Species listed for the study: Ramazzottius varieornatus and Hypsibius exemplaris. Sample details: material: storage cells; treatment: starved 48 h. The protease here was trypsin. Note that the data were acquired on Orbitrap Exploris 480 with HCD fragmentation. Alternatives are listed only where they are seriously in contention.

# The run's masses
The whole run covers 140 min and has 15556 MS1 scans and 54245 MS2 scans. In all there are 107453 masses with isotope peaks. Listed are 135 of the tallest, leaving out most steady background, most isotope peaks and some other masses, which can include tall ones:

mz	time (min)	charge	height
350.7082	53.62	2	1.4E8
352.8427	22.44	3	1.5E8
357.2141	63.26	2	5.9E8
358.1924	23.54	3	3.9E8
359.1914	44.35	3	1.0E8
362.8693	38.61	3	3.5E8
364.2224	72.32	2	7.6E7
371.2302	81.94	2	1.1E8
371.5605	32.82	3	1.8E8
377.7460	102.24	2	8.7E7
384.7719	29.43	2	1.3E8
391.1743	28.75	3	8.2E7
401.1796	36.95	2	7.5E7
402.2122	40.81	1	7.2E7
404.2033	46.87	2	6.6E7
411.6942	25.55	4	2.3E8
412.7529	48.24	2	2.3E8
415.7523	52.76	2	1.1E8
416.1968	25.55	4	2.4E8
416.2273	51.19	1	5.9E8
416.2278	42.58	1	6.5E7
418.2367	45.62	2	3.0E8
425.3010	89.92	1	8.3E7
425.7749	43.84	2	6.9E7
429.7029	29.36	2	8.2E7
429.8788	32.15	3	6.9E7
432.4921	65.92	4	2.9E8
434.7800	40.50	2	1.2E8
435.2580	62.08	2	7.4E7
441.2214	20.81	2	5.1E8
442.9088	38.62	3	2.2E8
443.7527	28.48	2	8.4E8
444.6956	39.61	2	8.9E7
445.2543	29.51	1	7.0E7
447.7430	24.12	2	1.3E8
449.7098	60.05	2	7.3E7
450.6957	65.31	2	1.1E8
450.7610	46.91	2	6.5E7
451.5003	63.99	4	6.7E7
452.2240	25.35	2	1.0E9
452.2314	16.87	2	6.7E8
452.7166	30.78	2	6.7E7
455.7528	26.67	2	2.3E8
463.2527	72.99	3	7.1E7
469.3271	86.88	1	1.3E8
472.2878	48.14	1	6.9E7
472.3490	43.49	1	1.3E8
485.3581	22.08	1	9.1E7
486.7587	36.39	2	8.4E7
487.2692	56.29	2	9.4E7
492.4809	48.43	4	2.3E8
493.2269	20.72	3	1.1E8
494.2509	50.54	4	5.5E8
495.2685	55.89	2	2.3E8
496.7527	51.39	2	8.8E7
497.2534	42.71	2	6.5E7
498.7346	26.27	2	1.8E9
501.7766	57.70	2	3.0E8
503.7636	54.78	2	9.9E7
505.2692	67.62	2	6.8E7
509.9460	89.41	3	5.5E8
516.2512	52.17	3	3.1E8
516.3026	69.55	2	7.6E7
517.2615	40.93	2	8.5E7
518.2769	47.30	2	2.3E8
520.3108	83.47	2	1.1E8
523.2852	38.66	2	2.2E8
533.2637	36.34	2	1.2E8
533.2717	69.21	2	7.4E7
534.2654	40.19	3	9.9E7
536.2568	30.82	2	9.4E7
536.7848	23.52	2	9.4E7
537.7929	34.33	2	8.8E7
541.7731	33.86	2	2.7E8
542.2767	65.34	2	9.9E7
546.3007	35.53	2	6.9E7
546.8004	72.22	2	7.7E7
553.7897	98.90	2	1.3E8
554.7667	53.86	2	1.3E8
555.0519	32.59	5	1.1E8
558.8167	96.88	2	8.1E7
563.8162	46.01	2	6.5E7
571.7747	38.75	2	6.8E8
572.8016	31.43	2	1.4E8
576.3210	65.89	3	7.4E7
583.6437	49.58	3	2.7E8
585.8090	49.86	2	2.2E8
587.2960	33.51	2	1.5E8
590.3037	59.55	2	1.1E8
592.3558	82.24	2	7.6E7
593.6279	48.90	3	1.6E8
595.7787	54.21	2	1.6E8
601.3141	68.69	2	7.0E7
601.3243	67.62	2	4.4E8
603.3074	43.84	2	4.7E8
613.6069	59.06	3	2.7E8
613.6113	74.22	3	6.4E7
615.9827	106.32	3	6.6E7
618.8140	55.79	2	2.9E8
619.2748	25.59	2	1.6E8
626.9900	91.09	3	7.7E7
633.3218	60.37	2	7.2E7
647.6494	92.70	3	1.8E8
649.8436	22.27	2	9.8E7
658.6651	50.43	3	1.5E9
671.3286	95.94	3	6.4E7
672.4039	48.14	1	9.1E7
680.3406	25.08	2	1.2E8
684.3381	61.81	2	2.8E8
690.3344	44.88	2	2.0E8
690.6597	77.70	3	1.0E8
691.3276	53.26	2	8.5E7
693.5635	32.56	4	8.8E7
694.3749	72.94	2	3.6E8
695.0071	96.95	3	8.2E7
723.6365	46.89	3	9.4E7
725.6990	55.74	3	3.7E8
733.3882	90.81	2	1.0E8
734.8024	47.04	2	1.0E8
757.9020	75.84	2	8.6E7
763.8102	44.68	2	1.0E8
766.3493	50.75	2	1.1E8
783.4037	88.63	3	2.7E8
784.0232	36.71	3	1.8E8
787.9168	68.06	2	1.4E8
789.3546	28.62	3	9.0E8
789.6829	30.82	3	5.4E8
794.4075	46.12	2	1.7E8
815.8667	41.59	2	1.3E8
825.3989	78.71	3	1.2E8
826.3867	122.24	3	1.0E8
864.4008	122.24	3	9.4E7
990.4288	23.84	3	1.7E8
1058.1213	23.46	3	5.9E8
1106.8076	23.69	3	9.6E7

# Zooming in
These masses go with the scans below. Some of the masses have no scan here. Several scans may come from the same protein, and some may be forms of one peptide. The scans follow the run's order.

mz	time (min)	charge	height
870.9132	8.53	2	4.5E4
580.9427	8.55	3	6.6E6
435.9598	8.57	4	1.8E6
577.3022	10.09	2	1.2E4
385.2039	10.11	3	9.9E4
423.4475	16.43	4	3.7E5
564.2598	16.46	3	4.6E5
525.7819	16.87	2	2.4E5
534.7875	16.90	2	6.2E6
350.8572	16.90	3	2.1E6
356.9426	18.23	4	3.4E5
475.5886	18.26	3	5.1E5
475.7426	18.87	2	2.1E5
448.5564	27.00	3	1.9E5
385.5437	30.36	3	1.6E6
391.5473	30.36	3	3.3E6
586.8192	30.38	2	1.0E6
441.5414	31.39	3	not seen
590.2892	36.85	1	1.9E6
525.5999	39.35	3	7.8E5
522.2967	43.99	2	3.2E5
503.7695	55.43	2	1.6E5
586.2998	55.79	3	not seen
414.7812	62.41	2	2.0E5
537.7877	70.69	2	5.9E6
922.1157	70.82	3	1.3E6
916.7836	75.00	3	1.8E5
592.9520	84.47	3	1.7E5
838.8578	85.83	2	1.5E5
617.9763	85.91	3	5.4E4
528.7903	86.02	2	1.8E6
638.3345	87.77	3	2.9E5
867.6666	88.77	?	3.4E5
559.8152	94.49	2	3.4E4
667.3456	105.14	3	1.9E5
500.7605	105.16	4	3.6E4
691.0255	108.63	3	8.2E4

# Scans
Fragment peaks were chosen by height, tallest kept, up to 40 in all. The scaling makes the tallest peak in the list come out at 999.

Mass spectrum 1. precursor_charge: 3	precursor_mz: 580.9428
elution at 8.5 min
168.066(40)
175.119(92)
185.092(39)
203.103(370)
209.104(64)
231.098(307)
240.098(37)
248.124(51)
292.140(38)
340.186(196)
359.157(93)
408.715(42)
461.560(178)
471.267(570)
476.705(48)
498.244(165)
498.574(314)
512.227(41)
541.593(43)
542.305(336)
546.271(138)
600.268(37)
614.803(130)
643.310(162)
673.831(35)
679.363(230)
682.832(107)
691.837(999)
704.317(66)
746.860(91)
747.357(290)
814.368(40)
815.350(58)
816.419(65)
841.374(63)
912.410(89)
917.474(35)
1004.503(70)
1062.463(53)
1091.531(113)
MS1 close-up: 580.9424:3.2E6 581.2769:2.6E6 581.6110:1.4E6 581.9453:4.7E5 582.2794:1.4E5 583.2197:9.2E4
Labelled peaks:
y(1)	175.119
y(4)	471.267
y(5)	542.305
y(6)	679.363
y(6)^2	340.186
y(7)	816.419
y(7)^2	408.715
y(8)	917.474
y(9)	1004.503
y(10)	1091.531
y(10)^2	546.271
y(11)^2	614.803
y(12)^2	643.310
y(13)^2	691.837
y(13)^3	461.560
b(2)	231.098
b(3)	359.157
b(10)	1062.463
b(11)^2	600.268
y(13)-H2O^2	682.832
y(14)-H2O^2	746.860
y(14)-NH3^2	747.357
a(2)	203.103
internal-HA	209.104
internal-PGH	292.140
Possible identities:
* TEQPGHSSTHHAPAQR (prob. 0.99)
Source protein: Cytosolic-abundant heat soluble protein 1 (CAHS1, J7M799)

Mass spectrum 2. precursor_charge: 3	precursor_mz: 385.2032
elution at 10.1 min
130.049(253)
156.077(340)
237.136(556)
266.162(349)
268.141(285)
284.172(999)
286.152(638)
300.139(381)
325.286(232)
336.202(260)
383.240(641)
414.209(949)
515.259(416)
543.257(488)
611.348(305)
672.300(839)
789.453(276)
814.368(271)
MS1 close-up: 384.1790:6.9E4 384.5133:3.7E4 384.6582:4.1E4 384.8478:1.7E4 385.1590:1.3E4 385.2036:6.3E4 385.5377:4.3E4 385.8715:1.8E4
Labelled peaks:
y(2)	284.172
y(3)	383.240
y(5)	611.348
b(2)	286.152
b(3)	414.209
b(4)	543.257
b(5)	672.300
y(2)-H2O	266.162
b(2)-H2O	268.141
a(4)	515.259
internal-VH	237.136
internal-VVH	336.202
Possible identities:
* REQEEVVHK (prob. 0.99)
Source protein: Cytosolic-abundant heat soluble protein 1 (CAHS1, J7M799)

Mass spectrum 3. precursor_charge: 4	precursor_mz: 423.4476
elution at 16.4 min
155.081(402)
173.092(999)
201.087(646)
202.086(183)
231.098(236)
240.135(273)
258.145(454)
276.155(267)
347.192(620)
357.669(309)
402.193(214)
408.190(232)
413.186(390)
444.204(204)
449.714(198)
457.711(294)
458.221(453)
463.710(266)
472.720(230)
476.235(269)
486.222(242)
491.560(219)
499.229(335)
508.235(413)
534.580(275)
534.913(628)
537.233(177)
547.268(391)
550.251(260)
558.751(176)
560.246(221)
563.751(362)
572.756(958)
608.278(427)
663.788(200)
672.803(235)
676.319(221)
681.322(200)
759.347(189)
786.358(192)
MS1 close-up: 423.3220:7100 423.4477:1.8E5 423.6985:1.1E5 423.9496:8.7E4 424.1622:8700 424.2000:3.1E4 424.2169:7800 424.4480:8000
Labelled peaks:
y(2)	276.155
y(3)	347.192
y(4)	476.235
y(5)	547.268
y(6)	676.319
y(11)^2	681.322
b(2)	201.087
b(6)	786.358
b(7)^2	457.711
b(8)^2	508.235
b(9)^2	572.756
b(10)^2	608.278
b(11)^2	672.803
y(2)-H2O	258.145
y(4)-H2O	458.221
y(7)-H2O	759.347
y(8)-H2O^2	444.204
b(8)-H2O^2	499.229
b(9)-H2O^2	563.751
b(11)-H2O^2	663.788
a(2)	173.092
internal-TE	231.098
Possible identities:
* AEEYRHQTEAEAEK (prob. 0.99)
Source protein: Cytosolic-abundant heat soluble protein 1 (CAHS1, J7M799)

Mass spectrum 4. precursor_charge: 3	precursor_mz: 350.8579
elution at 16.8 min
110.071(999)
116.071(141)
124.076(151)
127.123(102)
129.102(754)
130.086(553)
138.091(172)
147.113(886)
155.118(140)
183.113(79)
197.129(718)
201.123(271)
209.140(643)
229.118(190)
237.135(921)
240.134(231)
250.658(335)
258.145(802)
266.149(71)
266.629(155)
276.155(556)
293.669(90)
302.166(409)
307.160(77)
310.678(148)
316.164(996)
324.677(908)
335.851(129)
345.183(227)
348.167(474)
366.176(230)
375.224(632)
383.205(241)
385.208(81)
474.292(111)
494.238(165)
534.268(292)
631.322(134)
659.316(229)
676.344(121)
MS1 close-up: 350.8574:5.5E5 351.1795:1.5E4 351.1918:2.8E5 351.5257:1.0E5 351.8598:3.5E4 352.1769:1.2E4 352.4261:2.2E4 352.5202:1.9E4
Labelled peaks:
y(1)	147.113
y(2)	276.155
y(3)	375.224
y(4)	474.292
b(2)	237.135
b(3)	366.176
b(4)	494.238
b(6)	676.344
y(1)-H2O	129.102
y(1)-NH3	130.086
y(2)-H2O	258.145
b(3)-H2O	348.167
b(6)-NH3	659.316
a(2)	209.140
parent-NH3^3	345.183
internal-T(-18.01)V-CO	155.118
internal-T(-18.01)V	183.113
internal-VE-CO	201.123
internal-VE	229.118
immonium H	110.071
Possible identities:
* HVEQT(-18.01)VVEK (prob. 0.90)
Source protein: Cytosolic-abundant heat soluble protein 1 (CAHS1, J7M799)

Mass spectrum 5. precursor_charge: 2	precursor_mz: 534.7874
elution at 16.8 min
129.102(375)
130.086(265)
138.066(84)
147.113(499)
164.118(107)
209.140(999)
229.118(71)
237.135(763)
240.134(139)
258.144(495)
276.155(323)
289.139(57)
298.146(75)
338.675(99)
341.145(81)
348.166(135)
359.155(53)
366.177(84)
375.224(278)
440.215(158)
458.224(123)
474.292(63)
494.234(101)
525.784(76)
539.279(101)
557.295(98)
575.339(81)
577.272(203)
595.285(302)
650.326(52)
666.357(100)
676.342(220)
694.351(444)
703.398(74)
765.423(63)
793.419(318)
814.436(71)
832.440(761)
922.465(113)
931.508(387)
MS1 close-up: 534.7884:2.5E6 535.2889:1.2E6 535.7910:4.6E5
Compared with scan 4, this peptide measures about 18.01 Da heavier. Shared peaks include scan 4's b(2), b(3), b(4), y(1), y(2), y(3) and y(4). Moved by the same mass: scan 4's b(6) to 694.351.
Labelled peaks:
y(1)	147.113
y(2)	276.155
y(3)	375.224
y(4)	474.292
y(5)	575.339
y(6)	703.398
y(7)	832.440
y(8)	931.508
b(2)	237.135
b(3)	366.177
b(4)	494.234
b(5)	595.285
b(5)^2	298.146
b(6)	694.351
b(7)	793.419
b(8)	922.465
y(1)-H2O	129.102
y(1)-NH3	130.086
y(2)-H2O	258.144
y(7)-H2O	814.436
b(3)-H2O	348.166
b(5)-H2O	577.272
b(5)-H2O^2	289.139
b(6)-H2O	676.342
b(6)-H2O^2	338.675
a(2)	209.140
a(6)	666.357
a(7)	765.423
parent-H2O^2	525.784
internal-VE	229.118
internal-EQT-H2O	341.145
internal-EQT	359.155
internal-VEQT	458.224
Possible identities:
* HVEQTVVEK (prob. 0.99)
Source protein: Cytosolic-abundant heat soluble protein 1 (CAHS1, J7M799)

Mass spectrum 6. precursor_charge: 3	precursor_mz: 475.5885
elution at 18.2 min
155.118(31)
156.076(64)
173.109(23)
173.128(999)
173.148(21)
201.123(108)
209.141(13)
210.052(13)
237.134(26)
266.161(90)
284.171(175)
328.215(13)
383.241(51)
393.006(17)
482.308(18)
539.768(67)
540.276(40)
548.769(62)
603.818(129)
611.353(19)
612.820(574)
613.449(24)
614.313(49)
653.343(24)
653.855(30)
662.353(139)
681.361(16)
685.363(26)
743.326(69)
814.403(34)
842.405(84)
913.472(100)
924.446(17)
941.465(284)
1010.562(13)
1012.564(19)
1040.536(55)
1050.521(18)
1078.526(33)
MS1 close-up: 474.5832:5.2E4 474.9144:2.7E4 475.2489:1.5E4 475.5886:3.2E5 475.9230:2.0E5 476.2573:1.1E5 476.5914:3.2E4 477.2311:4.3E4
Relative to scan 2, the neutral mass is about 271.16 Da heavier. The peaks in common include that scan's y(2), y(3) and y(5). Moved by the same mass: that scan's b(3) to 685.363 (b(6) here), b(4) to 814.403 (b(7) here).
Labelled peaks:
y(2)	284.171
y(3)	383.241
y(4)	482.308
y(5)	611.353
y(10)^2	612.820
y(11)^2	662.353
b(2)	201.123
b(6)	685.363
b(7)	814.403
y(2)-H2O	266.161
y(10)-H2O^2	603.818
y(11)-H2O^2	653.343
b(5)-NH3	540.276
a(2)	173.128
internal-VH-CO	209.141
internal-VH	237.134
Possible identities:
* TVAREQEEVVHK (prob. 0.99)
Source protein: Cytosolic-abundant heat soluble protein 1 (CAHS1, J7M799)

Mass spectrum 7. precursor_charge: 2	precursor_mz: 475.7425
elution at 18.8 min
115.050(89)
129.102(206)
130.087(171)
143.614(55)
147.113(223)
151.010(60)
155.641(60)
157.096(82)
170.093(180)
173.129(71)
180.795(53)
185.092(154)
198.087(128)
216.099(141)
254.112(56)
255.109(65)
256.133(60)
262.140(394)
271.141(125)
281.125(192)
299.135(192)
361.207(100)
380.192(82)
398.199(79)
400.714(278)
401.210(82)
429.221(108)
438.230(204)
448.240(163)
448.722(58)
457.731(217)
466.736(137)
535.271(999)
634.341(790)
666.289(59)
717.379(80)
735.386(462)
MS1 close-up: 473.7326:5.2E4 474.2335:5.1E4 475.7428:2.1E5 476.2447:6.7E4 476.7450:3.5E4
Labelled peaks:
y(1)	147.113
y(2)	262.140
y(3)	361.207
y(4)	448.240
y(5)	535.271
y(6)	634.341
y(7)	735.386
b(2)	115.050
b(3)	216.099
y(1)-H2O	129.102
y(1)-NH3	130.087
y(7)-H2O	717.379
y(9)-H2O^2	438.230
b(3)-H2O	198.087
b(4)-H2O	299.135
b(5)-H2O	398.199
parent-H2O^2	466.736
Possible identities:
* GGTTVSSVDK (prob. 0.99)
Source protein: Cytosolic-abundant heat soluble protein 1 (CAHS1, J7M799)

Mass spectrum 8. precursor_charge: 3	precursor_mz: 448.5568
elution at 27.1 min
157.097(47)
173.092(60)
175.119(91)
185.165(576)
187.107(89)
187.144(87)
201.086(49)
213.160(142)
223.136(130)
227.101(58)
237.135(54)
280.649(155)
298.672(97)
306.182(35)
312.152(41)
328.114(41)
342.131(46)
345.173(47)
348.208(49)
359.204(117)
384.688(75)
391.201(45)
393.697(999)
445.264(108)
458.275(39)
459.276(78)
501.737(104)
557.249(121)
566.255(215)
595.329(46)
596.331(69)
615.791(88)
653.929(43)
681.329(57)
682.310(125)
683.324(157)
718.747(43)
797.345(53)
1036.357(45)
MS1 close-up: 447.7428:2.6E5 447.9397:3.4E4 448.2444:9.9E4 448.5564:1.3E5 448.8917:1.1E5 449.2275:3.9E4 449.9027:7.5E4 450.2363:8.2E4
Labelled peaks:
y(1)	175.119
y(4)	445.264
y(4)^2	223.136
y(5)^2	280.649
y(6)^2	345.173
y(7)^2	393.697
y(9)^2	501.737
y(10)^2	566.255
y(11)^2	615.791
b(2)	213.160
y(7)-H2O^2	384.688
y(10)-H2O^2	557.249
a(2)	185.165
internal-PE	227.101
internal-DPE	342.131
Possible identities:
* LVETDPEN(+0.98)GGRR (prob. 0.99)
Source protein: 40S ribosomal protein S19 (RvY_10069-1, A0A1D1VGW5)

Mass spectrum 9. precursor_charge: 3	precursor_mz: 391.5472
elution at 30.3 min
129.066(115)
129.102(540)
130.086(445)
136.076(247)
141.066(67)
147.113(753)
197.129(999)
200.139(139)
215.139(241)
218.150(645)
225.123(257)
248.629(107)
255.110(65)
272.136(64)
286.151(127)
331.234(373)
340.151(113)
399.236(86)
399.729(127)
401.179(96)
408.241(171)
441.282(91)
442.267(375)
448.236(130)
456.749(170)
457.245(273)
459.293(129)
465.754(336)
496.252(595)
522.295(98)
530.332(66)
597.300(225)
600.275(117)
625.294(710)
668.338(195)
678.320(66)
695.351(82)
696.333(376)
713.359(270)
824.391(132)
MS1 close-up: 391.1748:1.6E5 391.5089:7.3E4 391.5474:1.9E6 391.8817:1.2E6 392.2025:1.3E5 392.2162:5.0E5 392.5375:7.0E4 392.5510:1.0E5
Labelled peaks:
y(1)	147.113
y(2)	218.150
y(3)	331.234
y(4)	459.293
y(5)	530.332
y(7)^2	408.241
y(8)^2	465.754
y(9)^2	522.295
y(1)-H2O	129.102
y(1)-NH3	130.086
y(2)-H2O	200.139
y(4)-H2O	441.282
y(4)-NH3	442.267
y(7)-H2O^2	399.236
y(7)-NH3^2	399.729
y(8)-H2O^2	456.749
y(8)-NH3^2	457.245
b(2)-H2O	225.123
b(3)-H2O	340.151
b(4)-H2O	496.252
b(4)-H2O^2	248.629
b(5)-H2O	625.294
b(6)-H2O	696.333
b(7)-H2O	824.391
a(2)	215.139
internal-DR	272.136
internal-RE	286.151
internal-DRE	401.179
Possible identities:
* ELDREAQLAK (prob. 0.99)
Source protein: Cytosolic-abundant heat soluble protein 1 (CAHS1, J7M799)

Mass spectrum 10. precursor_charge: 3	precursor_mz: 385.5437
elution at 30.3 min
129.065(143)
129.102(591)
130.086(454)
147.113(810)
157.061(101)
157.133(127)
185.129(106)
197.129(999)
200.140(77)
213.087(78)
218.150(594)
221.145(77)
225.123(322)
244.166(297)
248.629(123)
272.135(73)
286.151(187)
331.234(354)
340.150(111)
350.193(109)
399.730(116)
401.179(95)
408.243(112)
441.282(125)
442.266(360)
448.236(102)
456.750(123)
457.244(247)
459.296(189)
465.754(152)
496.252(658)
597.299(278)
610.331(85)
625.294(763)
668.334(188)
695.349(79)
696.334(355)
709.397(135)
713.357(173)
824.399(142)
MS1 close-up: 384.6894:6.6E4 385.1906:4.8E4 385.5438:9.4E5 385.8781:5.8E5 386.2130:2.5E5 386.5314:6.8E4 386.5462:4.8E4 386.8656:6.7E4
Labelled peaks:
y(1)	147.113
y(2)	218.150
y(3)	331.234
y(4)	459.296
y(7)^2	408.243
y(8)^2	456.750
b(3)	340.150
b(4)	496.252
b(4)^2	248.629
b(5)	625.294
b(6)	696.334
y(1)-H2O	129.102
y(1)-NH3	130.086
y(2)-H2O	200.140
y(4)-H2O	441.282
y(4)-NH3	442.266
y(7)-NH3^2	399.730
y(8)-NH3^2	448.236
b(2)-H2O	225.123
a(5)	597.299
a(6)	668.334
internal-LA-CO	157.133
internal-LA	185.129
internal-RE	286.151
Possible identities:
* ELD(-18.01)REAQLAK (prob. 0.40)
* E(-18.01)LDREAQLAK (prob. 0.35)
* ELDRE(-18.01)AQLAK (prob. 0.15)
Too few site-determining ions to place the modification firmly.
Source protein: Cytosolic-abundant heat soluble protein 1 (CAHS1, J7M799)

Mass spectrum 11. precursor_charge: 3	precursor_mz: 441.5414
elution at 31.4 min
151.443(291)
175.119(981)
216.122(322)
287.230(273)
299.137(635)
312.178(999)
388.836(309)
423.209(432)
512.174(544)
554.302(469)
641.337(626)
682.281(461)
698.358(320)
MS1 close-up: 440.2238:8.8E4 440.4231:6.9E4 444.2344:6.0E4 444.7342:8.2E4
Labelled peaks:
y(1)	175.119
y(2)	312.178
y(4)	554.302
y(5)	641.337
y(6)	698.358
b(5)	512.174
b(7)	682.281
y(3)-H2O	423.209
Possible identities:
* GSHDDLGSLEHR (prob. 0.99)
Source protein: Uncharacterized protein (RvY_05083-1, A0A1D1UXC5)

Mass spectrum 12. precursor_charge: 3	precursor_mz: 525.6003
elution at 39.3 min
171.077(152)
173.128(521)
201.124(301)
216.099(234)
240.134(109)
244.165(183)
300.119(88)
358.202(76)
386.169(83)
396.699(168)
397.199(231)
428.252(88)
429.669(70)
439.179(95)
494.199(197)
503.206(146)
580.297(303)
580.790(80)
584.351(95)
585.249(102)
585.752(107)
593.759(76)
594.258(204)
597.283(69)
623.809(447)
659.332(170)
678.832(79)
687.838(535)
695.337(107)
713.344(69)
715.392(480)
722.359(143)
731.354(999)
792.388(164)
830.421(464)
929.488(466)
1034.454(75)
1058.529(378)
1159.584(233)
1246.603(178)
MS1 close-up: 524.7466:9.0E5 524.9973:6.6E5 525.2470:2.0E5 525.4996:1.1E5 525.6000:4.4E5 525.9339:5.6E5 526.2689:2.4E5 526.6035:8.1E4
Labelled peaks:
y(2)	244.165
y(4)	428.252
y(5)	584.351
y(6)	715.392
y(6)^2	358.202
y(7)	830.421
y(8)	929.488
y(9)	1058.529
y(10)	1159.584
y(10)^2	580.297
y(11)	1246.603
y(11)^2	623.809
y(12)^2	659.332
y(13)^2	687.838
y(14)^2	731.354
b(2)	201.124
y(13)-H2O^2	678.832
y(14)-H2O^2	722.359
b(3)-H2O	240.134
a(2)	173.128
internal-SGA	216.099
Possible identities:
* ISGASTEVDMRPSPK (prob. 0.99)
Source protein: Cytosolic-abundant heat soluble protein 1 (CAHS1, J7M799)

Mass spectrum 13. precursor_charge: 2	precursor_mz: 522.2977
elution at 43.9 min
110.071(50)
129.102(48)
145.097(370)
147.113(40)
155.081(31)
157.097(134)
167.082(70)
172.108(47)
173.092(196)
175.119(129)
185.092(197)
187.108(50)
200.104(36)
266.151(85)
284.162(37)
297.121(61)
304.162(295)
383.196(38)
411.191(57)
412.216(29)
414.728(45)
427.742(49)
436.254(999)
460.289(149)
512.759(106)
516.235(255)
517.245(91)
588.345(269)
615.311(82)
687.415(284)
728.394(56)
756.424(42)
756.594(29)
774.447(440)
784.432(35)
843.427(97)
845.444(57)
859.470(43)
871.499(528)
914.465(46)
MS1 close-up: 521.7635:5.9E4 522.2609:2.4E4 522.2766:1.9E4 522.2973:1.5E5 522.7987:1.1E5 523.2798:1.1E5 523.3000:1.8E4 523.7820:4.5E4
Labelled peaks:
y(1)	175.119
y(4)	460.289
y(5)	588.345
y(6)	687.415
y(7)	774.447
y(8)	871.499
y(8)^2	436.254
b(2)	173.092
y(8)-NH3^2	427.742
b(2)-H2O	155.081
a(2)	145.097
internal-PS-CO	157.097
internal-PS-H2O	167.082
internal-PS	185.092
internal-SV	187.108
internal-PSV-H2O	266.151
internal-PSV	284.162
internal-PSVQ	412.216
Possible identities:
* TAPSVQSVVR (prob. 0.95)
Source protein: Uncharacterized protein (RvY_11323, A0A1D1VK42)

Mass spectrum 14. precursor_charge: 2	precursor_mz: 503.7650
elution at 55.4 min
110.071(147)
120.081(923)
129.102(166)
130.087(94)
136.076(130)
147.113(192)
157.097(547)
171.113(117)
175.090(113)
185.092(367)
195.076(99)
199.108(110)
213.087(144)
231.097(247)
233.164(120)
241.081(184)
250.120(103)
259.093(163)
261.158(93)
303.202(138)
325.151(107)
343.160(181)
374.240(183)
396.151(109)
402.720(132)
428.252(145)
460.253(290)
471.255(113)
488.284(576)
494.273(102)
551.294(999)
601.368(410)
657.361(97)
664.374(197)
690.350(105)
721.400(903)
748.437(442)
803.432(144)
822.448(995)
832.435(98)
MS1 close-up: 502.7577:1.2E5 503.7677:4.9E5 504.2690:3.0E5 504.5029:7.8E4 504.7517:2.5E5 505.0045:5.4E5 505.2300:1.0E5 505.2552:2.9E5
Labelled peaks:
y(4)	494.273
y(5)	551.294
y(6)	664.374
y(7)	721.400
y(8)	822.448
y(9)^2	460.253
b(2)	185.092
b(4)	343.160
y(8)-H2O^2	402.720
b(4)-H2O	325.151
a(2)	157.097
internal-GI	171.113
internal-PT	199.108
immonium F	120.081
Possible identities:
* SPTGIGAFTR (prob. 0.90)
Source protein: 40S ribosomal protein S19 (RvY_10069-1, A0A1D1VGW5)

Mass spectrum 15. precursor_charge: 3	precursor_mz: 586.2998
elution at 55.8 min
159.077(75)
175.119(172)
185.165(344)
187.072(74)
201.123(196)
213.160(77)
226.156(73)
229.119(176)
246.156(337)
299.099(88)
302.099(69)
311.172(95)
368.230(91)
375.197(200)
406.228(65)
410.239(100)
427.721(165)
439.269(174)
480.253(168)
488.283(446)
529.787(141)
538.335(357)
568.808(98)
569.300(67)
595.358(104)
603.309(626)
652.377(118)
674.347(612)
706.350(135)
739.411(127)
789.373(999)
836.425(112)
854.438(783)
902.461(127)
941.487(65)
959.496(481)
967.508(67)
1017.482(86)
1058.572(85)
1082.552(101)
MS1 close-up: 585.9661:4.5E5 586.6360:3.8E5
Labelled peaks:
y(1)	175.119
y(2)	246.156
y(3)	375.197
y(4)	488.283
y(5)	603.309
y(6)	674.347
y(7)	789.373
y(8)	902.461
y(9)	1017.482
b(2)	226.156
b(4)	368.230
b(5)	439.269
b(6)	538.335
b(7)	595.358
b(8)	652.377
b(9)	739.411
b(10)	854.438
b(10)^2	427.721
b(12)	1082.552
b(10)-H2O	836.425
internal-DA-CO	159.077
internal-DA	187.072
internal-DL-CO	201.123
internal-DL	229.119
internal-DAD	302.099
internal-PAAA	311.172
internal-PAAAV	410.239
Possible identities:
* KPAAAVGGSDLDADLEAR with an M+1 precursor (prob. 0.99)
Source protein: Charged multivesicular body protein 2a (RvY_14356-1, A0A1D1VW33)

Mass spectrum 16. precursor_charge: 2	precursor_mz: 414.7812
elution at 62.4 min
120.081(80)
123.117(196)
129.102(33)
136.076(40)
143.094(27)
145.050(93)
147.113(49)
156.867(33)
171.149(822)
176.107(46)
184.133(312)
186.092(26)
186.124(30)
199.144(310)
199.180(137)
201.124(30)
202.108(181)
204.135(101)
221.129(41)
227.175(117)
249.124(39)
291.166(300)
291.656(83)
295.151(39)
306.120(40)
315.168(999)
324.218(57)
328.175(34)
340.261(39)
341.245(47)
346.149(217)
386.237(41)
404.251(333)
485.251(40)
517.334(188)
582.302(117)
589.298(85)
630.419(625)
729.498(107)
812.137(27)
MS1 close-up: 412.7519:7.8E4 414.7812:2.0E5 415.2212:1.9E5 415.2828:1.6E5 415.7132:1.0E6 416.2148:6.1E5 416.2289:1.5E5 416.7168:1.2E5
Labelled peaks:
y(1)	147.113
y(2)	204.135
y(3)	291.166
y(4)	404.251
y(5)	517.334
y(6)	630.419
b(2)	199.144
y(1)-H2O	129.102
y(2)-H2O	186.124
y(4)-H2O	386.237
a(2)	171.149
internal-LI-CO	199.180
internal-LS	201.124
internal-LI	227.175
internal-LIL	340.261
Possible identities:
* VVLILSGK (prob. 0.99)
Source protein: Phosphomevalonate kinase (RvY_15817-1, A0A1D1VXQ9)

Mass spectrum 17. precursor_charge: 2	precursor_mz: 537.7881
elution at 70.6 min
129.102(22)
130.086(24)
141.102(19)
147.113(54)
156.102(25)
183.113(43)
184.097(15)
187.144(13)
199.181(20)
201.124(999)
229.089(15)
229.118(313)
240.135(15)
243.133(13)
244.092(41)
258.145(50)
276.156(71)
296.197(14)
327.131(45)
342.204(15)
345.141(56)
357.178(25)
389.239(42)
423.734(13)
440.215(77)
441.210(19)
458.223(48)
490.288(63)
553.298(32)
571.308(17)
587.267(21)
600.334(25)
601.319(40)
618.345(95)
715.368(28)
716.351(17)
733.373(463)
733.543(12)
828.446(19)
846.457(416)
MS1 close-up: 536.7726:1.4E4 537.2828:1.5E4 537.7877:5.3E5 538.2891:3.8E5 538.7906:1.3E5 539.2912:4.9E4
Labelled peaks:
y(1)	147.113
y(2)	276.156
y(3)	389.239
y(4)	490.288
y(5)	618.345
y(6)	733.373
y(7)	846.457
y(7)^2	423.734
b(2)	229.118
b(3)	342.204
y(1)-H2O	129.102
y(1)-NH3	130.086
y(2)-H2O	258.145
y(5)-H2O	600.334
y(5)-NH3	601.319
y(6)-H2O	715.368
y(6)-NH3	716.351
y(7)-H2O	828.446
a(2)	201.124
internal-IE	243.133
internal-DQ	244.092
internal-DQT-H2O	327.131
internal-DQT	345.141
internal-IDQ	357.178
internal-IDQT	458.223
Possible identities:
* DLIDQTIEK (prob. 0.99)
Source protein: Cytosolic-abundant heat soluble protein 1 (CAHS1, J7M799)

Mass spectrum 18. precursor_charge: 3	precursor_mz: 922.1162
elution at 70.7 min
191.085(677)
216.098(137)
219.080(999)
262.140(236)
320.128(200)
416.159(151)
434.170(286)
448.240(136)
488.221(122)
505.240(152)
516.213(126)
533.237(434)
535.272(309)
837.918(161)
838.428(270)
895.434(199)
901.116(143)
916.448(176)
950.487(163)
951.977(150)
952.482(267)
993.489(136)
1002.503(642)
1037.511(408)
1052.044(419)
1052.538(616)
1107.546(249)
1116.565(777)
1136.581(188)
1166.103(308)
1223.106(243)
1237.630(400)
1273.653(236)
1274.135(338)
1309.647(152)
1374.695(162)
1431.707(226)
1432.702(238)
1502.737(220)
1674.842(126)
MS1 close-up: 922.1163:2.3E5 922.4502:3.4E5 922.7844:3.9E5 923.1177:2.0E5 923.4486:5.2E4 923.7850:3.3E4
Against scan 7, the neutral mass is about 1813.86 Da heavier. Recurring here: scan 7's y(2), y(4) and y(5).
Labelled peaks:
y(2)	262.140
y(4)	448.240
y(5)	535.272
y(10)	950.487
y(11)	1037.511
y(12)	1136.581
y(13)	1237.630
y(14)	1374.695
y(15)	1431.707
y(16)	1502.737
y(18)	1674.842
y(18)^2	837.918
y(19)^2	895.434
y(20)^2	951.977
y(21)^2	1002.503
y(22)^2	1052.044
y(23)^2	1116.565
y(24)^2	1166.103
y(25)^2	1223.106
y(26)^2	1273.653
b(2)	219.080
b(3)	320.128
b(4)	434.170
b(5)	533.237
y(21)-H2O^2	993.489
y(23)-H2O^2	1107.546
b(4)-H2O	416.159
b(5)-NH3	516.213
a(2)	191.085
parent-NH3^3	916.448
internal-TN	216.098
y(20)^2 13C	952.482
y(22)^2 13C	1052.538
y(15) 13C	1432.702
Possible identities:
* M(+15.99)ATNVEVTLDTAAGHTVSGGTTVSSVDK (prob. 0.99)
Source protein: Cytosolic-abundant heat soluble protein 1 (CAHS1, J7M799)

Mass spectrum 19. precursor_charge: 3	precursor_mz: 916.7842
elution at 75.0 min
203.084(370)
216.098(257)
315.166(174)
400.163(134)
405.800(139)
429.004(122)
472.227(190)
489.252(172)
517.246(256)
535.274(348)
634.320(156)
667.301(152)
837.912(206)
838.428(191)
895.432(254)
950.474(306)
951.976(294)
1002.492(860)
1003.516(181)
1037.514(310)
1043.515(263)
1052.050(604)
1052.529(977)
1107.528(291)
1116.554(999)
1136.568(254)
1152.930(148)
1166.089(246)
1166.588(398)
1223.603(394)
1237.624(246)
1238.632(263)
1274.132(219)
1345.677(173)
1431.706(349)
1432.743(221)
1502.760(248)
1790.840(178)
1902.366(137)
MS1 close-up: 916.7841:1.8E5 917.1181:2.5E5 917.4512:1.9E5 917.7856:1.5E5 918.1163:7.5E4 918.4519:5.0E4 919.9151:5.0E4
Relative to scan 18, the neutral mass is about 16.00 Da lighter. Recurring here: scan 18's y(16), y(18)^2, y(19)^2, y(20)^2, y(21)^2, y(22)^2, y(23)^2 and y(24)^2. Shifted by that mass: that scan's b(2) to 203.084, b(5) to 517.246.
Labelled peaks:
y(5)	535.274
y(10)	950.474
y(11)	1037.514
y(12)	1136.568
y(13)	1237.624
y(15)	1431.706
y(16)	1502.760
y(18)^2	837.912
y(19)^2	895.432
y(20)^2	951.976
y(21)^2	1002.492
y(22)^2	1052.050
y(23)^2	1116.554
y(24)^2	1166.089
b(2)	203.084
b(5)	517.246
b(23)^2	1107.528
y(22)-NH3^2	1043.515
b(4)-H2O	400.163
a(5)	489.252
internal-TN	216.098
internal-TNV	315.166
y(24)^2 13C	1166.588
y(13) 13C	1238.632
Possible identities:
* MATNVEVTLDTAAGHTVSGGTTVSSVDK (prob. 0.99)
Source protein: Cytosolic-abundant heat soluble protein 1 (CAHS1, J7M799)

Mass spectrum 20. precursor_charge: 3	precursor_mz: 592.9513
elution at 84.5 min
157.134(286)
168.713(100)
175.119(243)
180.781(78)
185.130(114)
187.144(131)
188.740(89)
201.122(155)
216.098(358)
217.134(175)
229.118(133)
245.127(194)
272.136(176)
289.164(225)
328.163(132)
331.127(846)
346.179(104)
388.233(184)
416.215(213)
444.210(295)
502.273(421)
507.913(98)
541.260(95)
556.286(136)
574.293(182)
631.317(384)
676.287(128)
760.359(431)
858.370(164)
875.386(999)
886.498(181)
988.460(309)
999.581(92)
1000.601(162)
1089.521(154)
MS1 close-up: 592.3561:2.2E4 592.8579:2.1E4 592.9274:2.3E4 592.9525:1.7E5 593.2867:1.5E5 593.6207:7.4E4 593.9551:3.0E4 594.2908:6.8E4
Labelled peaks:
y(1)	175.119
y(2)	289.164
y(3)	388.233
y(4)	502.273
y(5)	631.317
y(6)	760.359
y(7)	875.386
y(9)	1089.521
b(2)	216.098
b(3)	331.127
b(4)	444.210
b(5)	541.260
y(2)-NH3	272.136
a(4)	416.215
internal-DI-CO	201.122
internal-PF-CO	217.134
internal-DI	229.118
internal-PF	245.127
internal-NVN	328.163
internal-PFT	346.179
Possible identities:
* SQDIPFTLDEENVNR (prob. 0.99)
Source protein: Uncharacterized protein (RvY_11323, A0A1D1VK42)

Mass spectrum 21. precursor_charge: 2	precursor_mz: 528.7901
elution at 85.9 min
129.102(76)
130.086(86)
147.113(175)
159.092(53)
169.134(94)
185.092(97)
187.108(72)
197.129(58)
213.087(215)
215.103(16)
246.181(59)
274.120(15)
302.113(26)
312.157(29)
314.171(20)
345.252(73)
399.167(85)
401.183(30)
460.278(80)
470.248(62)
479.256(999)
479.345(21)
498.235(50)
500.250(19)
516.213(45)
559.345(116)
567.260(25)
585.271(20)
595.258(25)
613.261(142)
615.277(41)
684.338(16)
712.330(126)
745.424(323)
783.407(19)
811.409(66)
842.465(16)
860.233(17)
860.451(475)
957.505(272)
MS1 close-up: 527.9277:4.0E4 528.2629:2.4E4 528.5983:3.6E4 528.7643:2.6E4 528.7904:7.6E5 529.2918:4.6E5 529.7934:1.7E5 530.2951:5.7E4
Labelled peaks:
y(1)	147.113
y(2)	246.181
y(3)	345.252
y(4)	460.278
y(5)	559.345
y(6)	745.424
y(7)	860.451
y(8)	957.505
y(8)^2	479.256
b(2)	197.129
b(3)	312.157
b(4)	498.235
b(6)	712.330
y(1)-H2O	129.102
y(1)-NH3	130.086
y(8)-H2O^2	470.248
a(2)	169.134
a(6)	684.338
internal-PD-CO	185.092
internal-VD-CO	187.108
internal-PD	213.087
internal-VD	215.103
internal-DW-CO	274.120
internal-DW	302.113
internal-VDV	314.171
internal-PDW	399.167
internal-DWV	401.183
internal-WVDV	500.250
internal-DWVD	516.213
internal-PDWVD	613.261
immonium W	159.092
Possible identities:
* VPDWVDVVK (prob. 0.99)
Source protein: 40S ribosomal protein S19 (RvY_10069-1, A0A1D1VGW5)

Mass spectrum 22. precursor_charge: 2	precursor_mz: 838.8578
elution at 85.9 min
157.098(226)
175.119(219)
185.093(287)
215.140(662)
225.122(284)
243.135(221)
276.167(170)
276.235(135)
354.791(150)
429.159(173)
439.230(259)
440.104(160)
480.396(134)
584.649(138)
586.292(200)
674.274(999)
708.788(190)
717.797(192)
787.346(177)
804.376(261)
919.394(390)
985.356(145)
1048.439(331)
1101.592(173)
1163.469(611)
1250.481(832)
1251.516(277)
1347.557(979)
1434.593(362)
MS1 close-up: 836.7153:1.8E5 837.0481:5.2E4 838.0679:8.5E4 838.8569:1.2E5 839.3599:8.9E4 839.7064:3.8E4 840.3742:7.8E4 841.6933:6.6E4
Labelled peaks:
y(1)	175.119
y(2)	276.167
y(3)	439.230
y(4)	586.292
y(5)	804.376
y(6)	919.394
y(7)	1048.439
y(8)	1163.469
y(9)	1250.481
y(10)	1347.557
y(10)^2	674.274
y(11)	1434.593
y(11)^2	717.797
b(2)	243.135
y(5)-NH3	787.346
y(11)-H2O^2	708.788
b(2)-H2O	225.122
a(2)	215.140
internal-SP-CO	157.098
internal-SP	185.093
internal-PSDE	429.159
Possible identities:
* ELSPSDEDW(+31.99)FYTR (prob. 0.90)
Source protein: 40S ribosomal protein S19 (RvY_10069-1, A0A1D1VGW5)

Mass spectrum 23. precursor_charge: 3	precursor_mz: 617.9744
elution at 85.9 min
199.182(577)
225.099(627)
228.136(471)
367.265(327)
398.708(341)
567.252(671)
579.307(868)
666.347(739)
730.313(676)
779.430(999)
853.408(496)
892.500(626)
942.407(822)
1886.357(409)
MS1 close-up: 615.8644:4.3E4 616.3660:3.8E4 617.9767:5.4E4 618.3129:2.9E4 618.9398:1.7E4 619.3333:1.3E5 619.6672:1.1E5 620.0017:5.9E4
Labelled peaks:
y(5)	579.307
y(6)	666.347
y(7)	779.430
y(8)	892.500
b(2)	225.099
b(5)	567.252
b(6)	730.313
b(15)^2	853.408
b(8)-H2O	942.407
internal-NL	228.136
Possible identities:
* SHNLDYETLLSPATYK (prob. 0.99)
Source protein: Phosphomevalonate kinase (RvY_15817-1, A0A1D1VXQ9)

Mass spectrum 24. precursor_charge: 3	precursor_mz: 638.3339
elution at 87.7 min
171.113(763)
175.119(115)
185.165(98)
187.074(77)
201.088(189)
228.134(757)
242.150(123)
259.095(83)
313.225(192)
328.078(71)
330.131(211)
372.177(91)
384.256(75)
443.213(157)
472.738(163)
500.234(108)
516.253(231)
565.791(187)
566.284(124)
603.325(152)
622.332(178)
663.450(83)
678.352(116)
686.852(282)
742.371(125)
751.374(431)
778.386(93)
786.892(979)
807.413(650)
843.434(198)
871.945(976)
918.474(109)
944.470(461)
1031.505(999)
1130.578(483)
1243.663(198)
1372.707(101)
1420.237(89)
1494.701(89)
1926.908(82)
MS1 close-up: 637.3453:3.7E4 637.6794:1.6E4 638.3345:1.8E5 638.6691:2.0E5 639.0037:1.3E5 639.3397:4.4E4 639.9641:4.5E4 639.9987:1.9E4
Labelled peaks:
y(1)	175.119
y(6)	603.325
y(8)	807.413
y(9)	944.470
y(9)^2	472.738
y(10)	1031.505
y(10)^2	516.253
y(11)	1130.578
y(11)^2	565.791
y(12)	1243.663
y(12)^2	622.332
y(13)	1372.707
y(13)^2	686.852
y(14)^2	751.374
y(15)^2	786.892
y(16)^2	843.434
y(17)^2	871.945
b(2)	171.113
b(3)	228.134
y(14)-H2O^2	742.371
y(15)-NH3^2	778.386
internal-AE	201.088
internal-GLA	242.150
internal-EE	259.095
internal-AEE	330.131
internal-EEI	372.177
internal-LAEE	443.213
Possible identities:
* AVGLAEEIVSHGFQASAAR (prob. 0.99)
Source protein: Cytosolic-abundant heat soluble protein 1 (CAHS1, J7M799)

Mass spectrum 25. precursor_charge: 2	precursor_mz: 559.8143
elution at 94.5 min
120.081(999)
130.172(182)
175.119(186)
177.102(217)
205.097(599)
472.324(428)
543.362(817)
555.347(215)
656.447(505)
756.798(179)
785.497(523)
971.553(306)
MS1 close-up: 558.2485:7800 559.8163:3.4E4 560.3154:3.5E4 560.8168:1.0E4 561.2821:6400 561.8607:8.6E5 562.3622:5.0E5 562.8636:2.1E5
Labelled peaks:
y(1)	175.119
y(4)	472.324
y(5)	543.362
y(6)	656.447
y(9)	971.553
b(2)	205.097
a(2)	177.102
immonium F	120.081
Possible identities:
* FGEEIAAIIR (prob. 0.99)
Source protein: Phosphomevalonate kinase (RvY_15817-1, A0A1D1VXQ9)

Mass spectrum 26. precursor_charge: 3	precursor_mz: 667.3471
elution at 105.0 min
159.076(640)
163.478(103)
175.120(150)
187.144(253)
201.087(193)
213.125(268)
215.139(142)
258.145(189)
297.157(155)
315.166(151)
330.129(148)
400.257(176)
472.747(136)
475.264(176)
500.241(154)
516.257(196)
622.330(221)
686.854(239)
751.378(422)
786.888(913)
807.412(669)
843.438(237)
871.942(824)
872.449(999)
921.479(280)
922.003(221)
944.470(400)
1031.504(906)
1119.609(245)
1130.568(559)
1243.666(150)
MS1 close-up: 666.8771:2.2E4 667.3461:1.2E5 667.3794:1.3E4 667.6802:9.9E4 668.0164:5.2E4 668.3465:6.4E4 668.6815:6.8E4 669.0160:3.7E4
Compared with scan 24, this peptide measures about 87.04 Da heavier. The peaks in common include that scan's y(11), y(12), y(12)^2, y(13)^2, y(14)^2, y(15)^2, y(16)^2 and y(17)^2. Moved by the same mass: that scan's b(2) to 258.145 (b(3) here), b(3) to 315.166 (b(4) here).
Labelled peaks:
y(1)	175.120
y(5)	475.264
y(8)	807.412
y(9)	944.470
y(9)^2	472.747
y(10)	1031.504
y(10)^2	516.257
y(11)	1130.568
y(12)	1243.666
y(12)^2	622.330
y(13)^2	686.854
y(14)^2	751.378
y(15)^2	786.888
y(16)^2	843.438
y(17)^2	871.942
y(18)^2	921.479
b(2)	159.076
b(3)	258.145
b(4)	315.166
b(4)-H2O	297.157
internal-AE	201.087
internal-AEE	330.129
y(17)^2 13C	872.449
Possible identities:
* SAVGLAEEIVSHGFQASAAR (prob. 0.99)
Source protein: Cytosolic-abundant heat soluble protein 1 (CAHS1, J7M799)

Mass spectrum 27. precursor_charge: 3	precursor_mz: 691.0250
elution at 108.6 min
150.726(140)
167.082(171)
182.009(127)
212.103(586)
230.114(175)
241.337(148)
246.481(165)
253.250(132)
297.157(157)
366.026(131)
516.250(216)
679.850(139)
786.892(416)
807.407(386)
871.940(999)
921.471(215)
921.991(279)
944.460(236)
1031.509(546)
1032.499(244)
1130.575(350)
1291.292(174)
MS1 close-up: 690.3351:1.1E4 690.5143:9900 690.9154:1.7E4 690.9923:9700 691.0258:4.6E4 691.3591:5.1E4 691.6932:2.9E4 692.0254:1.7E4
Compared with scan 26, this peptide measures about 71.03 Da heavier. Shared peaks include scan 26's y(8), y(9), y(10), y(10)^2, y(11), y(15)^2, y(17)^2 and y(18)^2. Shifted by that mass: that scan's b(2) to 230.114 (b(3) here).
Labelled peaks:
y(8)	807.407
y(9)	944.460
y(10)	1031.509
y(10)^2	516.250
y(11)	1130.575
y(15)^2	786.892
y(17)^2	871.940
y(18)^2	921.471
b(3)	230.114
b(3)-H2O	212.103
Possible identities:
* ASAVGLAEEIVSHGFQASAAR (prob. 0.90)
Source protein: Cytosolic-abundant heat soluble protein 1 (CAHS1, J7M799)

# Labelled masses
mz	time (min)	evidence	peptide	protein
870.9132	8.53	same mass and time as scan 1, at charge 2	TEQPGHSSTHHAPAQR	CAHS1
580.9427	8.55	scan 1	TEQPGHSSTHHAPAQR	CAHS1
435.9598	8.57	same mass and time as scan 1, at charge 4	TEQPGHSSTHHAPAQR	CAHS1
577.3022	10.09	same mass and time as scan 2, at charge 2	REQEEVVHK	CAHS1
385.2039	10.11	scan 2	REQEEVVHK	CAHS1
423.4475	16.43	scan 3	AEEYRHQTEAEAEK	CAHS1
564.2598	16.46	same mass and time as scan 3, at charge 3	AEEYRHQTEAEAEK	CAHS1
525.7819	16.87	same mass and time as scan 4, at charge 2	HVEQT(-18.01)VVEK	CAHS1
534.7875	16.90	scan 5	HVEQTVVEK	CAHS1
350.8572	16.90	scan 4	HVEQT(-18.01)VVEK	CAHS1
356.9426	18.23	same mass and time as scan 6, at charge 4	TVAREQEEVVHK	CAHS1
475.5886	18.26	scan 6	TVAREQEEVVHK	CAHS1
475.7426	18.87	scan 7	GGTTVSSVDK	CAHS1
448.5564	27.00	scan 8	LVETDPEN(+0.98)GGRR	40S ribosomal protein S19 (A0A1D1VGW5)
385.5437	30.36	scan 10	ELD(-18.01)REAQLAK (site uncertain)	CAHS1
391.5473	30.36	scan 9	ELDREAQLAK	CAHS1
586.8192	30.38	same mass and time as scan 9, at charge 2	ELDREAQLAK	CAHS1
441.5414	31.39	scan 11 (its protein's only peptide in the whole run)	GSHDDLGSLEHR	Uncharacterized protein (A0A1D1UXC5) (rests on one peptide)
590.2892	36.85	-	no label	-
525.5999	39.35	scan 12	ISGASTEVDMRPSPK	CAHS1
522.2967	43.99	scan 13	TAPSVQSVVR	Uncharacterized protein (A0A1D1VK42)
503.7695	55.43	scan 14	SPTGIGAFTR	40S ribosomal protein S19 (A0A1D1VGW5)
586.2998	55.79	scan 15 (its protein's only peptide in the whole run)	KPAAAVGGSDLDADLEAR with an M+1 precursor	Charged multivesicular body protein 2a (A0A1D1VW33) (rests on one peptide)
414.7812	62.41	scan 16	VVLILSGK	Phosphomevalonate kinase (A0A1D1VXQ9)
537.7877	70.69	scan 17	DLIDQTIEK	CAHS1
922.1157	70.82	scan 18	M(+15.99)ATNVEVTLDTAAGHTVSGGTTVSSVDK	CAHS1
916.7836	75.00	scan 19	MATNVEVTLDTAAGHTVSGGTTVSSVDK	CAHS1
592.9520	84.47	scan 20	SQDIPFTLDEENVNR	Uncharacterized protein (A0A1D1VK42)
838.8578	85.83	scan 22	ELSPSDEDW(+31.99)FYTR	40S ribosomal protein S19 (A0A1D1VGW5)
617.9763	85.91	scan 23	SHNLDYETLLSPATYK	Phosphomevalonate kinase (A0A1D1VXQ9)
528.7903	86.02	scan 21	VPDWVDVVK	40S ribosomal protein S19 (A0A1D1VGW5)
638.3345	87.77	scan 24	AVGLAEEIVSHGFQASAAR	CAHS1
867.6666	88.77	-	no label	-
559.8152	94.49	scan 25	FGEEIAAIIR	Phosphomevalonate kinase (A0A1D1VXQ9)
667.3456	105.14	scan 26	SAVGLAEEIVSHGFQASAAR	CAHS1
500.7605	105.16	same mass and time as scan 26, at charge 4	SAVGLAEEIVSHGFQASAAR	CAHS1
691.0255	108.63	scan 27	ASAVGLAEEIVSHGFQASAAR	CAHS1

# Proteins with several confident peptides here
- Scans 1, 2, 3, 4, 5, 6, 7, 9, 10, 12, 17, 18, 19, 24, 26 and 27: 13 peptides of Cytosolic-abundant heat soluble protein 1 (CAHS1, J7M799). These scans cover residues 6-42, 63-98, 129-142, 160-168, 183-192 and 200-227 of its 237 residues.
- Scans 8, 14, 21 and 22: 4 peptides of 40S ribosomal protein S19 (RvY_10069-1, A0A1D1VGW5). These scans cover residues 30-38, 44-56, 68-77 and 112-123 of its 152 residues.
- Scans 13 and 20: 2 peptides of Uncharacterized protein (RvY_11323, A0A1D1VK42). These scans cover residues 82-96 and 144-153 of its 159 residues.
- Scans 16, 23 and 25: 3 peptides of Phosphomevalonate kinase (RvY_15817-1, A0A1D1VXQ9). These scans cover residues 86-93, 109-118 and 130-145 of its 277 residues.